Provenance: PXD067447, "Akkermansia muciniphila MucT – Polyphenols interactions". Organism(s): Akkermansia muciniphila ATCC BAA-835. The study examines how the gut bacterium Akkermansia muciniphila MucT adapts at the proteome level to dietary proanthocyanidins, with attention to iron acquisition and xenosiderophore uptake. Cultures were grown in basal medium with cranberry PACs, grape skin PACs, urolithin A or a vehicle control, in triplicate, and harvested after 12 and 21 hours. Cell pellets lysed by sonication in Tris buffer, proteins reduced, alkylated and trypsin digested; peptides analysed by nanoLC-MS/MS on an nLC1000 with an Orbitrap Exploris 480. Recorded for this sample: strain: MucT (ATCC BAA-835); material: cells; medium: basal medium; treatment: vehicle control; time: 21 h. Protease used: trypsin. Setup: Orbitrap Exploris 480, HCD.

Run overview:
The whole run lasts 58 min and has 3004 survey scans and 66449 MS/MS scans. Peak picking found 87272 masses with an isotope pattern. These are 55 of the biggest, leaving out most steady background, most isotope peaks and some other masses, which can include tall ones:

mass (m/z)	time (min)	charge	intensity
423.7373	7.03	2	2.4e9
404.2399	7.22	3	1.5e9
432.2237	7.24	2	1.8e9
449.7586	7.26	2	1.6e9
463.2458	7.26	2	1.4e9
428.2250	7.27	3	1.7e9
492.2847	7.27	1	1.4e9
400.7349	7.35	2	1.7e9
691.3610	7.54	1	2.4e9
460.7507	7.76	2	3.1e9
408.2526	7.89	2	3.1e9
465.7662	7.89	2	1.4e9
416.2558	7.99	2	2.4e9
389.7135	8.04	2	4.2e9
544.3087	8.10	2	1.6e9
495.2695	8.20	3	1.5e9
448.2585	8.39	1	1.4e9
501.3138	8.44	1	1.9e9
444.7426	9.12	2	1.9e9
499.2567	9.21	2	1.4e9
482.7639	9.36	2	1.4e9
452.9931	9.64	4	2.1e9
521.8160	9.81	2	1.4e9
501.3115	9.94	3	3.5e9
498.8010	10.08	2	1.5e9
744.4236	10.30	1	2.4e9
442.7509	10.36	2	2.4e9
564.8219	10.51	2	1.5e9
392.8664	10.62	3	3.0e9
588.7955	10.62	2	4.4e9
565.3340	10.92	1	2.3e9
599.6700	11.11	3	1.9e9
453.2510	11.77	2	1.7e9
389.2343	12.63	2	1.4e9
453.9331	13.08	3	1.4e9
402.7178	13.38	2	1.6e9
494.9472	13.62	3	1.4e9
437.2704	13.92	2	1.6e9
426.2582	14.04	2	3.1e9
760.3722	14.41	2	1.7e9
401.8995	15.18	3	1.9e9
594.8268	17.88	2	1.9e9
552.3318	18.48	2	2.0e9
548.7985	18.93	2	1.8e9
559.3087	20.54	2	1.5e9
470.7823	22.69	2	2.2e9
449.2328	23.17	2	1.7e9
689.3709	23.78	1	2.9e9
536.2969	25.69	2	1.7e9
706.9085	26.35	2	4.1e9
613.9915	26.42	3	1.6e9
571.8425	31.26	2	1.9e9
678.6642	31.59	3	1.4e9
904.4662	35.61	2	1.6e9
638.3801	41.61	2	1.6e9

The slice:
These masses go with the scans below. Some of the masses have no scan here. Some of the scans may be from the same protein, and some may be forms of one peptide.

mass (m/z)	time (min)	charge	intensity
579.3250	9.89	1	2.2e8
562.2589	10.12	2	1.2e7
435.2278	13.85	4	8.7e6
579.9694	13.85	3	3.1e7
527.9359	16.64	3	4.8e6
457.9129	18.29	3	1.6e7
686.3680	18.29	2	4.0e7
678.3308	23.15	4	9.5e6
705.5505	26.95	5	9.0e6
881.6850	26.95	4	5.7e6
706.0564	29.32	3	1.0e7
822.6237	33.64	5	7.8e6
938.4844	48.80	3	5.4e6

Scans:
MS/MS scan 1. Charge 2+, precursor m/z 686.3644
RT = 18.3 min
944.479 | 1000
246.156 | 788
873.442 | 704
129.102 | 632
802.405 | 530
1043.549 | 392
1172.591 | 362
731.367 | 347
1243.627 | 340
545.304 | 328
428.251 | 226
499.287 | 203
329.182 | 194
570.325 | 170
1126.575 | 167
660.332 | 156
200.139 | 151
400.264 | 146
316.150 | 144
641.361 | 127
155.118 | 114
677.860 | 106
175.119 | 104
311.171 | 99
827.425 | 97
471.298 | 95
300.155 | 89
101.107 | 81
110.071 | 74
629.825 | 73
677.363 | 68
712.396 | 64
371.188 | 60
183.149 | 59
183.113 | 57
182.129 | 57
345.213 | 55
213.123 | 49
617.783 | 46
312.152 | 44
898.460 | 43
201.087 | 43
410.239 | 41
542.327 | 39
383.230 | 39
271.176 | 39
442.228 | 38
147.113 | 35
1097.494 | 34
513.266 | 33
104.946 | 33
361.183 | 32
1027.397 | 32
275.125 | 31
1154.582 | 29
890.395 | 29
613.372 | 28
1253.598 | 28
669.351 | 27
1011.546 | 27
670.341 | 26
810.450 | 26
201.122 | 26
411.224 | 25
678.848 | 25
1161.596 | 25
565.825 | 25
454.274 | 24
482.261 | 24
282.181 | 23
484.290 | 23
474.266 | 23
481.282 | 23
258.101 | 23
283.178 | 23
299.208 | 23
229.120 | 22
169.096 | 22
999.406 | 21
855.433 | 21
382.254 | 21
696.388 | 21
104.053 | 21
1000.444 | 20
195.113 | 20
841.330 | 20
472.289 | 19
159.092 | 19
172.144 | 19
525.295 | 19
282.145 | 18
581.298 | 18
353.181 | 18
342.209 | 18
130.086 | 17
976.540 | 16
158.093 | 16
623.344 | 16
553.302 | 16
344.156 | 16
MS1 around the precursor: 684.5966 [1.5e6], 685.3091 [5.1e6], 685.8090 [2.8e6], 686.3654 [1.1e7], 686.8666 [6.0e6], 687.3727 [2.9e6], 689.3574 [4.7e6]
Likeliest peptide: KAEVAAAADALDAR
Reliability: very high
Not ruled out: none
From: Ribonuclease 3 (rnc, B2UPF8)
Fragment matches: 944.479 = y10 | 246.156 = y2 | 873.442 = y9 | 802.405 = y8 | 1043.549 = y11 | 1172.591 = y12 | 731.367 = y7 | 1243.627 = y13 | 545.304 = y5 | 428.251 = b4 | 499.287 = b5 | 329.182 = b3 | 570.325 = b6 | 1126.575 = b12 | 660.332 = y6 | 200.139 = b2 | 641.361 = b7 | 677.860 = precursor-H2O²⁺ 13C | 175.119 = y1 | 311.171 = b3-H2O | 827.425 = b9 | 300.155 = int. AEV | 101.107 = a1 | 677.363 = precursor-H2O²⁺ | 712.396 = b8 | 183.113 = b2-NH3 | 182.129 = b2-H2O | 312.152 = b3-NH3 | 898.460 = b10 | 201.087 = int. AE | 410.239 = b4-H2O | 542.327 = a6 | 361.183 = y3 | 1154.582 = y12-H2O | 1011.546 = b11 | 201.122 = int. EV-CO | 411.224 = b4-NH3 | 482.261 = b5-NH3 | 474.266 = y4 | 229.120 = int. EV | 855.433 = y9-H2O | 172.144 = a2 | 282.145 = int. AEV-H2O | 158.093 = y1-NH3 | 553.302 = b6-NH3 | 344.156 = y3-NH3

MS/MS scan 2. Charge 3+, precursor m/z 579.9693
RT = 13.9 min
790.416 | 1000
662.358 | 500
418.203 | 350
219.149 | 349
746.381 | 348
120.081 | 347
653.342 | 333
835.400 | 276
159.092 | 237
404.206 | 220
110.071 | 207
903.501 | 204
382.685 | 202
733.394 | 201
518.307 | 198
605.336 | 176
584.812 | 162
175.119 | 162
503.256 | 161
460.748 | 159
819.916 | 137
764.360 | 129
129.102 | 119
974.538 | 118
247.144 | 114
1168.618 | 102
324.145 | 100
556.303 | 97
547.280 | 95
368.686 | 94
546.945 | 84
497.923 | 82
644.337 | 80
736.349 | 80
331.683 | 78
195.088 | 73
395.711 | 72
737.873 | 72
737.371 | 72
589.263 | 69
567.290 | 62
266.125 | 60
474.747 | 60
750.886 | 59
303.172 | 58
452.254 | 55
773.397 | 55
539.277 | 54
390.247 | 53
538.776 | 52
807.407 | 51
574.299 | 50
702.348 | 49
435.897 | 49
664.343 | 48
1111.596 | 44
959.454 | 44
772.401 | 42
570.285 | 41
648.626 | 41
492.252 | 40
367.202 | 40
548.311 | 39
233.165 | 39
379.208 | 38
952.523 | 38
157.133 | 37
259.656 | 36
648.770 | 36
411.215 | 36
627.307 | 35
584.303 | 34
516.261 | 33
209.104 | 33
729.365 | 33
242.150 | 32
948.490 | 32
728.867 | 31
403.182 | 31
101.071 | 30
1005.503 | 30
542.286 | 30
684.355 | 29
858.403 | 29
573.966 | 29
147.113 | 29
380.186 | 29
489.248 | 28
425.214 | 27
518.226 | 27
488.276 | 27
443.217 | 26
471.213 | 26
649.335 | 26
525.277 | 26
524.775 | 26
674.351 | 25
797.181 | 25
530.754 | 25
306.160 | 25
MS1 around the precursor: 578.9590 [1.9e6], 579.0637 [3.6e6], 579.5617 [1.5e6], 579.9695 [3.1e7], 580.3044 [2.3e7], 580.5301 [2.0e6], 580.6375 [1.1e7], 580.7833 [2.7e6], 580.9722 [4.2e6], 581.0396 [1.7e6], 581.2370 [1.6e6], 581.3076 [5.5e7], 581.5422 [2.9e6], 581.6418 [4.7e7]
Likeliest peptide: VFWHGHAIGAGSGASKR
Reliability: very high
Not ruled out: none
From: Ribonuclease 3 (rnc, B2UPF8)
Fragment matches: 790.416 = y9 | 662.358 = y7 | 418.203 = b7²⁺ | 219.149 = a2 | 746.381 = y15²⁺ | 120.081 = imm F | 653.342 = y14²⁺ | 835.400 = b7 | 159.092 = imm W | 110.071 = imm H | 903.501 = y10 | 382.685 = b6²⁺ | 733.394 = y8 | 518.307 = y5 | 605.336 = y6 | 584.812 = y13²⁺ | 175.119 = y1 | 503.256 = b9²⁺ | 819.916 = y16²⁺ | 764.360 = b6 | 974.538 = y11 | 247.144 = b2 | 1168.618 = y13 | 324.145 = int. WH | 556.303 = y12²⁺ | 547.280 = y16³⁺ 13C | 546.945 = y16³⁺ | 497.923 = y15³⁺ | 331.683 = y7²⁺ | 195.088 = int. HG | 395.711 = y9²⁺ | 737.873 = y15-NH3²⁺ | 737.371 = y15-H2O²⁺ | 567.290 = b11²⁺ | 266.125 = int. GHA | 474.747 = b8²⁺ | 303.172 = y6²⁺ | 452.254 = y10²⁺ | 773.397 = y9-NH3 | 539.277 = b10²⁺ 13C | 390.247 = y3 | 538.776 = b10²⁺ | 807.407 = a7 | 574.299 = precursor-NH3³⁺ | 435.897 = y14³⁺ | 1111.596 = y12 | 772.401 = y9-H2O | 570.285 = b4 | 367.202 = y8²⁺ | 379.208 = int. GHAI | 259.656 = y5²⁺ | 627.307 = b5 | 209.104 = int. HA | 242.150 = int. AIG | 948.490 = b8 | 403.182 = int. HGHA | 1005.503 = b9 | 542.286 = a4 | 573.966 = precursor-H2O³⁺ | 518.226 = int. WHGH | 471.213 = int. FWH

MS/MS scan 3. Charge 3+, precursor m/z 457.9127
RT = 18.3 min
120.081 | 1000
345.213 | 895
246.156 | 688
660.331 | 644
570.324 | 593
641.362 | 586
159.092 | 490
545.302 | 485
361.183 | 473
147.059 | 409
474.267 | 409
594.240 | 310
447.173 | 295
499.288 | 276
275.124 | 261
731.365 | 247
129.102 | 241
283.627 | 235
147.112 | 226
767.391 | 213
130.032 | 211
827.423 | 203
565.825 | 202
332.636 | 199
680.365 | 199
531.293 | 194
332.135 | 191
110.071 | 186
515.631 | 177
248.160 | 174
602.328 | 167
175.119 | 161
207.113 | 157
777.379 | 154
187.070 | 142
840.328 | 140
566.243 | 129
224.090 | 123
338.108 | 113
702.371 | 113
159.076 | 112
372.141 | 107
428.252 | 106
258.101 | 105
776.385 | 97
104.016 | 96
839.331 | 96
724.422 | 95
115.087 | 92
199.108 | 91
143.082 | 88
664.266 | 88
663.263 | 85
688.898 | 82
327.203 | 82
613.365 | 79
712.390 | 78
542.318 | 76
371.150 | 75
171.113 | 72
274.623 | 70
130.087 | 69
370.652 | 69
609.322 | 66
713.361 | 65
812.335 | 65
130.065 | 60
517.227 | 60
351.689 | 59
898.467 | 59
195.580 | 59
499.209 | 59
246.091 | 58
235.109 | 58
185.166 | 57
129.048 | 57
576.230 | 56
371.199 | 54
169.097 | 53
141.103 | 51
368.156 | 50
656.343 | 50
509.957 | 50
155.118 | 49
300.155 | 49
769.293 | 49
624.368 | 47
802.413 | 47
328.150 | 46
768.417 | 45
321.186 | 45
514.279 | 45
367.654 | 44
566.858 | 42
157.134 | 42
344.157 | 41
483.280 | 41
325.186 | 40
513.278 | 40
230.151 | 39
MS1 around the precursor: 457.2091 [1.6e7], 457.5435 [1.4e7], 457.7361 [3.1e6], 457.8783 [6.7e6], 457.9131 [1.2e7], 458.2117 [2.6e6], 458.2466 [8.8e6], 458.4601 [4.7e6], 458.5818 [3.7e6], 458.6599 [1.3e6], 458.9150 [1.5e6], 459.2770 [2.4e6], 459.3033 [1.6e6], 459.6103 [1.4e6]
Same neutral mass as scan 1, at another charge and at about the same time. The peaks in common include scan 1's y1, y2, y3, y4, y5, y6, y7 and y8.
Likeliest peptide: KAEVAAAADALDAR
Reliability: very high
Not ruled out: none
From: Ribonuclease 3 (rnc, B2UPF8)
Fragment matches: 246.156 = y2 | 660.331 = y6 | 570.324 = b6 | 641.362 = b7 | 545.302 = y5 | 361.183 = y3 | 474.267 = y4 | 499.288 = b5 | 731.365 = y7 | 827.423 = b9 | 175.119 = y1 | 428.252 = b4 | 613.365 = a7 | 712.390 = b8 | 713.361 = y7-H2O | 898.467 = b10 | 300.155 = int. AEV | 802.413 = y8 | 321.186 = b7²⁺ | 344.157 = y3-NH3 | 513.278 = y11-H2O²⁺

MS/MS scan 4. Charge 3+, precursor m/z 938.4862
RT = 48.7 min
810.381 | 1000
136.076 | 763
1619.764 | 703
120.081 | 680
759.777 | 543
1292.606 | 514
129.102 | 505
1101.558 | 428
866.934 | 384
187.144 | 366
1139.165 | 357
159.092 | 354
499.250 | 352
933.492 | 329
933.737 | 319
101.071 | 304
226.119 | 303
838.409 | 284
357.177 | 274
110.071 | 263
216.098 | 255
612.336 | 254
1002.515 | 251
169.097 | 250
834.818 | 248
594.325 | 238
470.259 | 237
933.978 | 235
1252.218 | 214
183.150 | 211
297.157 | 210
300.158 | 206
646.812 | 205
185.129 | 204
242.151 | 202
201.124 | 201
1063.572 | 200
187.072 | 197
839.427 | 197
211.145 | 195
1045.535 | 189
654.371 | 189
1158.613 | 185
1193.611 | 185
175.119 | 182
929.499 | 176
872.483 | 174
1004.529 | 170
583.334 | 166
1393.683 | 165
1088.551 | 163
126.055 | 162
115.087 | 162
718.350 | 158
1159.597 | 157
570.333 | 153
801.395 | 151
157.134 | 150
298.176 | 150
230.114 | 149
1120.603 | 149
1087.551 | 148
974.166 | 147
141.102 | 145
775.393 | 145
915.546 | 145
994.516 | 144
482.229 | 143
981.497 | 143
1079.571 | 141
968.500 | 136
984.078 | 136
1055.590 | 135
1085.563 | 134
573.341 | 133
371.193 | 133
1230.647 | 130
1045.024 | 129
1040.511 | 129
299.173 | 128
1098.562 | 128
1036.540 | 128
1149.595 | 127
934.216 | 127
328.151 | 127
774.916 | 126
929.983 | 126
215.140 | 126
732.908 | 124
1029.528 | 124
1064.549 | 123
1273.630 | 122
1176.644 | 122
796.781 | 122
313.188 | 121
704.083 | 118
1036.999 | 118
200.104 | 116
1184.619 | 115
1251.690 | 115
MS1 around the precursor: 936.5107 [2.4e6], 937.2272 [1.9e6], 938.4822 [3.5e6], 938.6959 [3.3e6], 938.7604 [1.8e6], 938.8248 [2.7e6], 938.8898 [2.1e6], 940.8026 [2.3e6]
Likeliest peptide: GELQAILQDILPETPSYETEEKGPR
Reliability: high
Not ruled out: none
From: Ribonuclease 3 (rnc, B2UPF8)
Fragment matches: 810.381 = y14²⁺ | 136.076 = imm Y | 1619.764 = y14 | 1292.606 = y11 | 1101.558 = y19²⁺ | 866.934 = y15²⁺ | 499.250 = b5 | 101.071 = imm Q | 357.177 = int. LQD | 612.336 = b6 | 594.325 = b6-H2O | 470.259 = int. ILQD | 300.158 = b3 | 646.812 = y11²⁺ | 1063.572 = b10-H2O | 187.072 = b2 | 1193.611 = y21²⁺ | 175.119 = y1 | 1393.683 = y12 | 482.229 = b5-NH3 | 968.500 = b9 | 371.193 = int. ELQ | 1045.024 = y18²⁺ | 1149.595 = y20-NH3²⁺ | 328.151 = int. PET | 1064.549 = b10-NH3 | 1176.644 = b11-H2O | 313.188 = int. LQA | 1184.619 = y21-H2O²⁺

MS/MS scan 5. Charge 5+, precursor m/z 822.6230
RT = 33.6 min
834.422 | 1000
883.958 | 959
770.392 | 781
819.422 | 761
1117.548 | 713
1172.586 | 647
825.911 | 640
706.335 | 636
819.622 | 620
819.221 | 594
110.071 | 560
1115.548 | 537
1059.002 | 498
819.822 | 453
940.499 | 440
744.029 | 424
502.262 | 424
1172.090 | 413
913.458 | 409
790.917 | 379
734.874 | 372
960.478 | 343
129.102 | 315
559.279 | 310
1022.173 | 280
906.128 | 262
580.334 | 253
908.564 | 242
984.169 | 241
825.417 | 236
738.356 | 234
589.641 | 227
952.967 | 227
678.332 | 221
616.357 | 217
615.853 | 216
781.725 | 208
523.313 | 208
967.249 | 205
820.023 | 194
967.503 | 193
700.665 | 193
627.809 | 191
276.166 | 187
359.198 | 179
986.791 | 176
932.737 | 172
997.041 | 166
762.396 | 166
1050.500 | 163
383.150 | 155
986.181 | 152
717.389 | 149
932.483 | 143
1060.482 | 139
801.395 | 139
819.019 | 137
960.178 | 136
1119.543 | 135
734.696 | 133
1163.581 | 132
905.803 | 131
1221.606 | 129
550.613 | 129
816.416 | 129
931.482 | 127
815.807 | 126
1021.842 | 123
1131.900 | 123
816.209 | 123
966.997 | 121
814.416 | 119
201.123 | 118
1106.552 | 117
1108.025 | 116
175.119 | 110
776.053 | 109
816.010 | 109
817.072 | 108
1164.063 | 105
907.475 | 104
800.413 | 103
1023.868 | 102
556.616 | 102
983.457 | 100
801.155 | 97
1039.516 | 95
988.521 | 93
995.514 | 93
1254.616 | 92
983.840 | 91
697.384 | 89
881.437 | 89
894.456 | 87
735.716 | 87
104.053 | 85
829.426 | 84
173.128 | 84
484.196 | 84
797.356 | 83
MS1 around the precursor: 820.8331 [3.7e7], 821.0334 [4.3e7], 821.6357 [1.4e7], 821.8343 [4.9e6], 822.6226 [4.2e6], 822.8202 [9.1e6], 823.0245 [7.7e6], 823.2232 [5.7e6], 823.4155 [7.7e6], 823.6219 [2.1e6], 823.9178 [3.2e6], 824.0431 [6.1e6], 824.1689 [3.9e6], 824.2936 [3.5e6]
Likeliest peptide: MNHTALEDKLGYRFNNPDLLVQALTHPSTDSKPETR
Reliability: high
Not ruled out: none
From: Ribonuclease 3 (rnc, B2UPF8)
Fragment matches: 834.422 = y15²⁺ | 883.958 = y16²⁺ | 770.392 = y14²⁺ | 819.422 = precursor-H2O⁵⁺ 13C2 | 1117.548 = y10 | 1172.586 = b20²⁺ 13C | 825.911 = y15-NH3²⁺ | 706.335 = b18³⁺ | 819.622 = precursor-H2O⁵⁺ 13C3 | 819.221 = precursor-H2O⁵⁺ 13C | 110.071 = imm H | 1115.548 = b19²⁺ | 1059.002 = b18²⁺ | 940.499 = y17²⁺ | 744.029 = b19³⁺ | 502.262 = y4 | 1172.090 = b20²⁺ | 734.874 = y13²⁺ | 559.279 = y10²⁺ | 825.417 = y15-H2O²⁺ | 589.641 = y16³⁺ | 952.967 = b16²⁺ | 678.332 = y12²⁺ | 781.725 = b20³⁺ | 627.809 = y11²⁺ | 276.166 = y2 | 359.198 = y6²⁺ | 997.041 = y18²⁺ | 383.150 = b3 | 717.389 = y6 | 819.019 = precursor-H2O⁵⁺ | 1163.581 = b20-NH3²⁺ | 1221.606 = b21²⁺ | 175.119 = y1 | 1023.868 = y27³⁺ | 556.616 = y15³⁺ | 988.521 = y18-NH3²⁺ | 1254.616 = y11 | 735.716 = y20³⁺ | 104.053 = imm M | 484.196 = b4 | 797.356 = b7

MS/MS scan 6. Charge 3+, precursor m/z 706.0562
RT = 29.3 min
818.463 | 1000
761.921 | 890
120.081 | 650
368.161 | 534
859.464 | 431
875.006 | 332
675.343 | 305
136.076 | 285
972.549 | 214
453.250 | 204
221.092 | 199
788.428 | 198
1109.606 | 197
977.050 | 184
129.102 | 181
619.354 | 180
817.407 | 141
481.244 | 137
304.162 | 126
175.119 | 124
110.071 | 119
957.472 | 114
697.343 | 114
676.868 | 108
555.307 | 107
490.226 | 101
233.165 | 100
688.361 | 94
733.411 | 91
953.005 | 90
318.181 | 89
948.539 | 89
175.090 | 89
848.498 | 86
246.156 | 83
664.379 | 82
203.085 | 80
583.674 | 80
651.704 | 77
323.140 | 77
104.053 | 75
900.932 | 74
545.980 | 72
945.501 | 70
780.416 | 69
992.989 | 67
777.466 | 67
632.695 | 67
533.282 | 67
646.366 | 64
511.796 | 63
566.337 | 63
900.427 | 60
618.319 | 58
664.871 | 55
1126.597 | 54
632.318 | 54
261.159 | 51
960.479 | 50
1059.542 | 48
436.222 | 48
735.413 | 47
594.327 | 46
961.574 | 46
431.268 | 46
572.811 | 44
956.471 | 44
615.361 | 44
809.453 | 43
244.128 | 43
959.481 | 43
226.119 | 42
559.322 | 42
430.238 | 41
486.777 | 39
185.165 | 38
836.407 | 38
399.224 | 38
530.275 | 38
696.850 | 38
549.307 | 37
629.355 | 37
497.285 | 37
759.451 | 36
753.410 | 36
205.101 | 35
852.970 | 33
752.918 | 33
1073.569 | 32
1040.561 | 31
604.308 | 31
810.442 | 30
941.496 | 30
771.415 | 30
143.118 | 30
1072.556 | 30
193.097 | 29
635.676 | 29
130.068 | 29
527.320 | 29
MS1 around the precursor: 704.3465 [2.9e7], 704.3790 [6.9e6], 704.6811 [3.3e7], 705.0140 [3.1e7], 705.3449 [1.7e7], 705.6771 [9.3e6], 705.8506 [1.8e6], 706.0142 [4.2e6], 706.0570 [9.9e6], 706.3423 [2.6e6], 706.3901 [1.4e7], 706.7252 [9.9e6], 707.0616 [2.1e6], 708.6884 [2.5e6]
Likeliest peptide: YGFILGLDKHIALGKGEER
Reliability: very high
Not ruled out: none
From: Ribonuclease 3 (rnc, B2UPF8)
Fragment matches: 818.463 = y15²⁺ | 761.921 = y14²⁺ | 120.081 = imm F | 368.161 = b3 | 859.464 = y8 | 875.006 = y16²⁺ | 675.343 = y6 | 136.076 = imm Y | 972.549 = y9 | 453.250 = a4 | 221.092 = b2 | 788.428 = y7 | 1109.606 = y10 | 977.050 = y18²⁺ | 619.354 = y11²⁺ | 481.244 = b4 | 304.162 = y2 | 175.119 = y1 | 110.071 = imm H | 676.868 = y12²⁺ | 555.307 = y10²⁺ | 490.226 = y4 | 233.165 = int. FI-CO | 733.411 = y13²⁺ | 318.181 = int. GFI | 948.539 = y17²⁺ | 583.674 = y16³⁺ | 651.704 = y18³⁺ | 632.695 = y17³⁺ | 566.337 = a5 | 618.319 = y5 | 664.871 = b12²⁺ | 1126.597 = b10-H2O | 261.159 = int. FI | 594.327 = b5 | 431.268 = int. GFIL | 572.811 = b10²⁺ | 809.453 = y15-H2O²⁺ | 244.128 = int. DK | 430.238 = y8²⁺ | 486.777 = y9²⁺ | 399.224 = int. LGLD | 629.355 = b11²⁺ | 753.410 = y14-NH3²⁺ | 752.918 = y14-H2O²⁺ | 193.097 = a2

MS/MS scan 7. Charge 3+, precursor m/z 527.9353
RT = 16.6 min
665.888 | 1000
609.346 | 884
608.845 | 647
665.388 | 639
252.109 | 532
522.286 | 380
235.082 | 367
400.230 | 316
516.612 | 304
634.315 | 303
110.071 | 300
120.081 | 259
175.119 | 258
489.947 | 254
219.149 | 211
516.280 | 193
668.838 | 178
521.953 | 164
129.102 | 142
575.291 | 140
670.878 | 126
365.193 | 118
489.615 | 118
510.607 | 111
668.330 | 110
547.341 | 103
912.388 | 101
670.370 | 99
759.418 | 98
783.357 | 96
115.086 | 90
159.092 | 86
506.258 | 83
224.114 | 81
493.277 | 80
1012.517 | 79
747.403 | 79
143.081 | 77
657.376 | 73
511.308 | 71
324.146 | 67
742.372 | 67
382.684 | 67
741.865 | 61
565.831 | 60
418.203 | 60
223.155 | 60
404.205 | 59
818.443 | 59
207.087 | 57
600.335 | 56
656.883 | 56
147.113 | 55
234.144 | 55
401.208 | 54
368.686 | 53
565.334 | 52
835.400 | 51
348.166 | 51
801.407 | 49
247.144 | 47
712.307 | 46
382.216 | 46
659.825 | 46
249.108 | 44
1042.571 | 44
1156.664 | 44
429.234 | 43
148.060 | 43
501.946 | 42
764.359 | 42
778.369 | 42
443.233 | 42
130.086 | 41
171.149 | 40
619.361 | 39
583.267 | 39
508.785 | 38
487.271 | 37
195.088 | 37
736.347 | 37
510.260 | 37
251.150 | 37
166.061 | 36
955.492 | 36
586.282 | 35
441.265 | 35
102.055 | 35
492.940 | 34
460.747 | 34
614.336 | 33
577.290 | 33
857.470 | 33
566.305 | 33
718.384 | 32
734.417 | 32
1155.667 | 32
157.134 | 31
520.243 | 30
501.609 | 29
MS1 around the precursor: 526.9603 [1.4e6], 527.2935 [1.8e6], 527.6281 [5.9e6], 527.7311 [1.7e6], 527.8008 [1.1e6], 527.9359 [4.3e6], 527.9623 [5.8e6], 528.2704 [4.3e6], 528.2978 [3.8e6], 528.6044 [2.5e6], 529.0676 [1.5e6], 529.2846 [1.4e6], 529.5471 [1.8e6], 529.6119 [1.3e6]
Compared with scan 2, this peptide measures about 156.10 Da lighter. The peaks in common include scan 2's b2, b6, b6²⁺, b7 and b7²⁺. Shifted by that mass: scan 2's y3 to 234.144 (y2 here), y7 to 506.258 (y6 here), y8 to 577.290 (y7 here), y9 to 634.315 (y8 here), y10 to 747.403 (y9 here).
Likeliest peptide: VFWHGHAIGAGSGASK
Reliability: very high
Not ruled out: none
From: Ribonuclease 3 (rnc, B2UPF8)
Fragment matches: 634.315 = y8 | 110.071 = imm H | 120.081 = imm F | 219.149 = a2 | 668.838 = y14²⁺ 13C | 129.102 = y1-H2O | 575.291 = y13²⁺ | 365.193 = y9-H2O²⁺ | 668.330 = y14²⁺ | 159.092 = imm W | 506.258 = y6 | 1012.517 = y12 | 747.403 = y9 | 742.372 = y15²⁺ 13C | 382.684 = b6²⁺ | 741.865 = y15²⁺ | 418.203 = b7²⁺ | 818.443 = y10 | 147.113 = y1 | 234.144 = y2 | 401.208 = y10-NH3²⁺ | 835.400 = b7 | 801.407 = y10-NH3 | 247.144 = b2 | 764.359 = b6 | 130.086 = y1-NH3 | 955.492 = y11 | 577.290 = y7

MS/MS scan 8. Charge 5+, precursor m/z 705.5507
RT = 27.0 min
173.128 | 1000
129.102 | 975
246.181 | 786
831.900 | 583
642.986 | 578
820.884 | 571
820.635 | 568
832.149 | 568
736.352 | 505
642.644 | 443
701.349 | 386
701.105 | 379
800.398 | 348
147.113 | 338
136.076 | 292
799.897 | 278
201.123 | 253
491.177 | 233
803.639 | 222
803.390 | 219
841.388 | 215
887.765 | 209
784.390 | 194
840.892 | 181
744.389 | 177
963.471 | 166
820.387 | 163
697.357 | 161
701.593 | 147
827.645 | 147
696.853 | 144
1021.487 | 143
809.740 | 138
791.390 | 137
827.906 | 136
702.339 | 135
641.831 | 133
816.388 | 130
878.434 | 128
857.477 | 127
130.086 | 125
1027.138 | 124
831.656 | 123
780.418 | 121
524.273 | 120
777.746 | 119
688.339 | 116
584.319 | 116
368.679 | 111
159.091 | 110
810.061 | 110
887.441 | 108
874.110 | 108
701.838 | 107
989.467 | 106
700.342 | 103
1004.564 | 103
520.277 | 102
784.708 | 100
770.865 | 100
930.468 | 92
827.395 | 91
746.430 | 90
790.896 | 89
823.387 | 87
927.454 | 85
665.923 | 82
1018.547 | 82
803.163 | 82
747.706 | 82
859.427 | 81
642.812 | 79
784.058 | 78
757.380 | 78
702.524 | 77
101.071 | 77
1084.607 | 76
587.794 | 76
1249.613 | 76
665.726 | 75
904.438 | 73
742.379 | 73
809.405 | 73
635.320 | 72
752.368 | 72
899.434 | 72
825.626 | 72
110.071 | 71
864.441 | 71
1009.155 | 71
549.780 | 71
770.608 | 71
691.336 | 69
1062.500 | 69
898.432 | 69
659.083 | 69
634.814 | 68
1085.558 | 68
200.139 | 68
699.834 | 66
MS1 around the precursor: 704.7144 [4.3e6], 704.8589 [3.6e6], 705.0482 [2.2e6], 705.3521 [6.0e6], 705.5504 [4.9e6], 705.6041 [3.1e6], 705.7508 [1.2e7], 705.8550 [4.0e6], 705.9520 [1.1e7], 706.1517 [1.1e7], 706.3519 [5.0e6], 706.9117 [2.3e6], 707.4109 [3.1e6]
Likeliest peptide: SLNGQWKFHWAKDPQSRPADFYKPDYDVK
Reliability: high
Not ruled out: none
From: beta-galactosidase (Amuc_0824, B2UQC2)
Fragment matches: 173.128 = a2 | 129.102 = y1-H2O | 246.181 = y2 | 736.352 = y6 | 642.644 = y16³⁺ | 800.398 = b13²⁺ 13C | 147.113 = y1 | 136.076 = imm Y | 799.897 = b13²⁺ | 201.123 = b2 | 491.177 = int. PDYD | 784.390 = b20³⁺ 13C | 963.471 = y16²⁺ | 809.740 = y20³⁺ 13C | 791.390 = b13-NH3²⁺ | 130.086 = y1-NH3 | 524.273 = y4 | 368.679 = y6²⁺ | 159.091 = imm W | 887.441 = b22³⁺ | 790.896 = b13-H2O²⁺ | 642.812 = b10²⁺ | 784.058 = b20³⁺ | 101.071 = imm Q | 587.794 = y9²⁺ | 742.379 = b12²⁺ | 809.405 = y20³⁺ | 110.071 = imm H | 864.441 = y7 | 549.780 = b9²⁺

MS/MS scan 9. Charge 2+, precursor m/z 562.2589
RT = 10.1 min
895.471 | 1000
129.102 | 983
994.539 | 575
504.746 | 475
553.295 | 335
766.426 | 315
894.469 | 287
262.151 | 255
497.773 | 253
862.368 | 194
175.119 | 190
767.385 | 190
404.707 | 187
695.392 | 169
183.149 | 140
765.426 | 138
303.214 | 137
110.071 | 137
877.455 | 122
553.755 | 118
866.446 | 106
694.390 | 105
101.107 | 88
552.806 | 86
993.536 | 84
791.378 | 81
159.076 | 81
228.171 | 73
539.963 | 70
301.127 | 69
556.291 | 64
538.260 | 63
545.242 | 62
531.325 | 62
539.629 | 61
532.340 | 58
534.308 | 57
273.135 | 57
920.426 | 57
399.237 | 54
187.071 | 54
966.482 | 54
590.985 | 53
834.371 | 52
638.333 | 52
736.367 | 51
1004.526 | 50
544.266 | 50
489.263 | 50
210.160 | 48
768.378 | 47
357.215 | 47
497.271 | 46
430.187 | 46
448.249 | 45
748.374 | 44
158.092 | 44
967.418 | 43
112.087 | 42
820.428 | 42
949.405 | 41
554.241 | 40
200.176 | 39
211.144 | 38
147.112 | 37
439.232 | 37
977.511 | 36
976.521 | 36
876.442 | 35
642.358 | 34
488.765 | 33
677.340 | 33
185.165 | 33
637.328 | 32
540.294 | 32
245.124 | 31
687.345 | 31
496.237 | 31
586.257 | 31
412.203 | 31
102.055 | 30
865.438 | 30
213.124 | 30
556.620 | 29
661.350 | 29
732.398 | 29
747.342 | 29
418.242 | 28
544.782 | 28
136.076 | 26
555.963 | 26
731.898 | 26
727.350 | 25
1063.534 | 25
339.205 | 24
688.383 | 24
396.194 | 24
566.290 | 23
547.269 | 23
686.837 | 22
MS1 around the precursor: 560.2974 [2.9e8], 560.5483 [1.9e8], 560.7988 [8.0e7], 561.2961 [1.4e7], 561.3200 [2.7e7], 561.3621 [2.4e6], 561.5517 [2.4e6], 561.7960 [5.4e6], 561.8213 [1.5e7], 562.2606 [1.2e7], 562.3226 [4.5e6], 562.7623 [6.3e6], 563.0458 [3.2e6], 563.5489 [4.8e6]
Likeliest peptide: DAENRFESR
Reliability: very high
Not ruled out: none
From: Ribonuclease 3 (rnc, B2UPF8)
Fragment matches: 504.746 = y8²⁺ | 262.151 = y2 | 862.368 = b7 | 175.119 = y1 | 404.707 = y6²⁺ | 791.378 = y6-NH3 | 159.076 = a2 | 538.260 = y4 | 920.426 = y7-NH3 | 187.071 = b2 | 834.371 = a7 | 158.092 = y1-NH3 | 112.087 = imm R-NH3 | 949.405 = b8 | 677.340 = y5-NH3 | 245.124 = y2-NH3 | 496.237 = y8-NH3²⁺ | 586.257 = b5 | 102.055 = imm E | 396.194 = y6-NH3²⁺
Further peaks fit a co-eluting peptide: KVEAYLDRK/2 at m/z 561.32, with 147.112 = y1 | 228.171 = b2 | 303.214 = y2 | 357.215 = b3 | 418.242 = y3 | 531.325 = y4 | 694.390 = y5 | 765.426 = y6 | 894.469 = y7 | 993.536 = y8

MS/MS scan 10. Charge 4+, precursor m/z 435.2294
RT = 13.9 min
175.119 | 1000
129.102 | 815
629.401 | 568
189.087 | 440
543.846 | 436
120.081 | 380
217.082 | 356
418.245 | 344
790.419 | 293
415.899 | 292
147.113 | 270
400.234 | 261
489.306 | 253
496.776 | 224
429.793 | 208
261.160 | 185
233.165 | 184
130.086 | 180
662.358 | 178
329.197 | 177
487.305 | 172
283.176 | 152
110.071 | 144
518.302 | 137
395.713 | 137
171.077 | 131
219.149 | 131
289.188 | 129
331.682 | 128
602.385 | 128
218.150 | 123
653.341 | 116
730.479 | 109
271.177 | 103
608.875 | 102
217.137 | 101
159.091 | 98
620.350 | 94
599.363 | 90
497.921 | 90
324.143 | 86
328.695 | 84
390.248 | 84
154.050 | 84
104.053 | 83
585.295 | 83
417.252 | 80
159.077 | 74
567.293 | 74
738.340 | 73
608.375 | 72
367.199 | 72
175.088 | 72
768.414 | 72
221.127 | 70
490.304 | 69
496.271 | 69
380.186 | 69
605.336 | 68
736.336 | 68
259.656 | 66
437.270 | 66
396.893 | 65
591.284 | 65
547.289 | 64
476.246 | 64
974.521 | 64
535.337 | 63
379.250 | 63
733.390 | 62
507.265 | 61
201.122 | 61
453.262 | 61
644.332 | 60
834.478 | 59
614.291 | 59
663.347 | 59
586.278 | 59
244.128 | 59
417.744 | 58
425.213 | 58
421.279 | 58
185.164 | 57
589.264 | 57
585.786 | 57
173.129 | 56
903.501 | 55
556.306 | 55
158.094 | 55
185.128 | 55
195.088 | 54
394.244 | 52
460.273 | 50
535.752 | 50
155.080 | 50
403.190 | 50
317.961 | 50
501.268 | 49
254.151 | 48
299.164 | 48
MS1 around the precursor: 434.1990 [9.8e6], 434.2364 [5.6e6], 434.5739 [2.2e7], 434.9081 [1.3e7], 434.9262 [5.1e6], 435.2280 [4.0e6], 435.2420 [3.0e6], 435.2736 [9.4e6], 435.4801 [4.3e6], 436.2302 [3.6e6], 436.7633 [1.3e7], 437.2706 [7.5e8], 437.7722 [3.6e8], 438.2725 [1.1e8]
Same neutral mass as scan 2, in a different charge state and at about the same time. Shared peaks include scan 2's y8²⁺, y9, y9²⁺, y10, y11, y12²⁺, y14²⁺ and y15³⁺.
Likeliest peptide: VFWHGHAIGAGSGASKR
Reliability: very high
Not ruled out: none
From: Ribonuclease 3 (rnc, B2UPF8)
Fragment matches: 175.119 = y1 | 120.081 = imm F | 790.419 = y9 | 662.358 = y7 | 110.071 = imm H | 518.302 = y5 | 395.713 = y9²⁺ | 219.149 = a2 | 331.682 = y7²⁺ | 653.341 = y14²⁺ | 159.091 = imm W | 497.921 = y15³⁺ | 390.248 = y3 | 567.293 = b11²⁺ | 367.199 = y8²⁺ | 605.336 = y6 | 259.656 = y5²⁺ | 547.289 = y12-H2O²⁺ | 974.521 = y11 | 733.390 = y8 | 644.332 = y14-H2O²⁺ | 903.501 = y10 | 556.306 = y12²⁺ | 158.094 = y1-NH3

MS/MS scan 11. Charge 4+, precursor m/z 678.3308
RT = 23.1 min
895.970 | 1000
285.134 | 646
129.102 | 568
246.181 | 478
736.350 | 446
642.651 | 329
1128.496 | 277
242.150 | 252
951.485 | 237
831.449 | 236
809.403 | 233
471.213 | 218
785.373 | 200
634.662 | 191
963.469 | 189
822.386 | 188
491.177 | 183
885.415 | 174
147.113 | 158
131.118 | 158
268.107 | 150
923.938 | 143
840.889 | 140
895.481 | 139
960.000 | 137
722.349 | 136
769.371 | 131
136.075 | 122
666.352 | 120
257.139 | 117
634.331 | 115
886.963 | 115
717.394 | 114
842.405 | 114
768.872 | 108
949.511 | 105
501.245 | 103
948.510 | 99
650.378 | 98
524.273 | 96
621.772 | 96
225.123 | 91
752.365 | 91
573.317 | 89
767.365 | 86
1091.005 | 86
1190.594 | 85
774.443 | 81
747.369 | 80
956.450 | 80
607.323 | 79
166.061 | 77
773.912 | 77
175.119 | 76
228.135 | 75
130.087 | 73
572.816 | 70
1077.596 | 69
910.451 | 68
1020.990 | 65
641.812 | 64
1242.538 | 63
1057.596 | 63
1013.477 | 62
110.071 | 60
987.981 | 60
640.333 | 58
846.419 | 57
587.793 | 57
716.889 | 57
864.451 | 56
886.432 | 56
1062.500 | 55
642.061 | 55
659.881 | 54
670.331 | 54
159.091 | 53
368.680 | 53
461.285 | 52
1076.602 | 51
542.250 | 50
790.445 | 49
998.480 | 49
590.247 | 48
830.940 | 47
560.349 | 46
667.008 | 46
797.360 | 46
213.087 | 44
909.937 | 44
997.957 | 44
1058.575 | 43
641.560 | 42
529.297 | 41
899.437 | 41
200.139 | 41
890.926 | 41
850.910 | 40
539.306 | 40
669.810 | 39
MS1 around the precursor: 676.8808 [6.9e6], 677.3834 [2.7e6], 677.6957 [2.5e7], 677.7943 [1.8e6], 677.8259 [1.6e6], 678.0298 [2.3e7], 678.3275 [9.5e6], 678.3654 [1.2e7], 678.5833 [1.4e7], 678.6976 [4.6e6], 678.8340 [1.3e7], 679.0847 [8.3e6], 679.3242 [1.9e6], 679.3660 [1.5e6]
Compared with scan 8, the neutral mass is about 813.42 Da lighter. Recurring here: scan 8's y4, y6, y6²⁺, y7, y9²⁺, y16²⁺, y16³⁺ and y20³⁺.
Likeliest peptide: FHWAKDPQSRPADFYKPDYDVK
Reliability: very high
Not ruled out: none
From: beta-galactosidase (Amuc_0824, B2UQC2)
Fragment matches: 285.134 = b2 | 129.102 = y1-H2O | 246.181 = y2 | 736.350 = y6 | 642.651 = y16³⁺ | 809.403 = y20³⁺ | 471.213 = b3 | 785.373 = b6 | 963.469 = y16²⁺ | 822.386 = b20³⁺ | 491.177 = int. PDYD | 147.113 = y1 | 923.938 = b15²⁺ | 722.349 = int. PADFYK | 769.371 = b13²⁺ 13C | 136.075 = imm Y | 257.139 = a2 | 842.405 = b14²⁺ | 768.872 = b13²⁺ | 501.245 = int. WAKD | 524.273 = y4 | 767.365 = b6-H2O | 747.369 = y19³⁺ | 130.087 = y1-NH3 | 1020.990 = y17²⁺ | 641.812 = y21⁴⁺ 13C | 110.071 = imm H | 987.981 = b16²⁺ | 587.793 = y9²⁺ | 864.451 = y7 | 642.061 = y21⁴⁺ 13C2 | 159.091 = imm W | 368.680 = y6²⁺ | 542.250 = b4 | 590.247 = int. PDYDV | 641.560 = y21⁴⁺ | 850.910 = y14²⁺
Further peaks fit a co-eluting peptide: LQEDIDQIKSATEVASKR/3 at m/z 677.70, with 175.119 = y1 | 242.150 = b2 | 461.285 = y4 | 560.349 = y5 | 790.445 = y7 | 948.510 = y9 | 1076.602 = y10

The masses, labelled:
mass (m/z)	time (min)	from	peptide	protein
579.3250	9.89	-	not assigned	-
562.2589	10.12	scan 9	DAENRFESR	rnc
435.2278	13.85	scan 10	VFWHGHAIGAGSGASKR	rnc
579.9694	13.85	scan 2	VFWHGHAIGAGSGASKR	rnc
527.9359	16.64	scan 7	VFWHGHAIGAGSGASK	rnc
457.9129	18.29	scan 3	KAEVAAAADALDAR	rnc
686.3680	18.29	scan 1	KAEVAAAADALDAR	rnc
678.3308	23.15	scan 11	FHWAKDPQSRPADFYKPDYDVK	beta-galactosidase (B2UQC2)
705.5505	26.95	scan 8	SLNGQWKFHWAKDPQSRPADFYKPDYDVK	beta-galactosidase (B2UQC2)
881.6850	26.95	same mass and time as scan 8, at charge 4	SLNGQWKFHWAKDPQSRPADFYKPDYDVK	beta-galactosidase (B2UQC2)
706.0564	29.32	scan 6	YGFILGLDKHIALGKGEER	rnc
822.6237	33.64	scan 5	MNHTALEDKLGYRFNNPDLLVQALTHPSTDSKPETR	rnc
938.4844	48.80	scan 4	GELQAILQDILPETPSYETEEKGPR	rnc

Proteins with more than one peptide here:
- Scans 1, 2, 3, 4, 5, 6, 7, 9 and 10: 7 peptides of Ribonuclease 3 (rnc, B2UPF8). These scans cover residues 1-36, 86-104 and 160-224 of its 231 residues.
- Scans 8 and 11: 2 peptides of beta-galactosidase (Amuc_0824, B2UQC2). These scans cover residues 79-107 of its 1264 residues.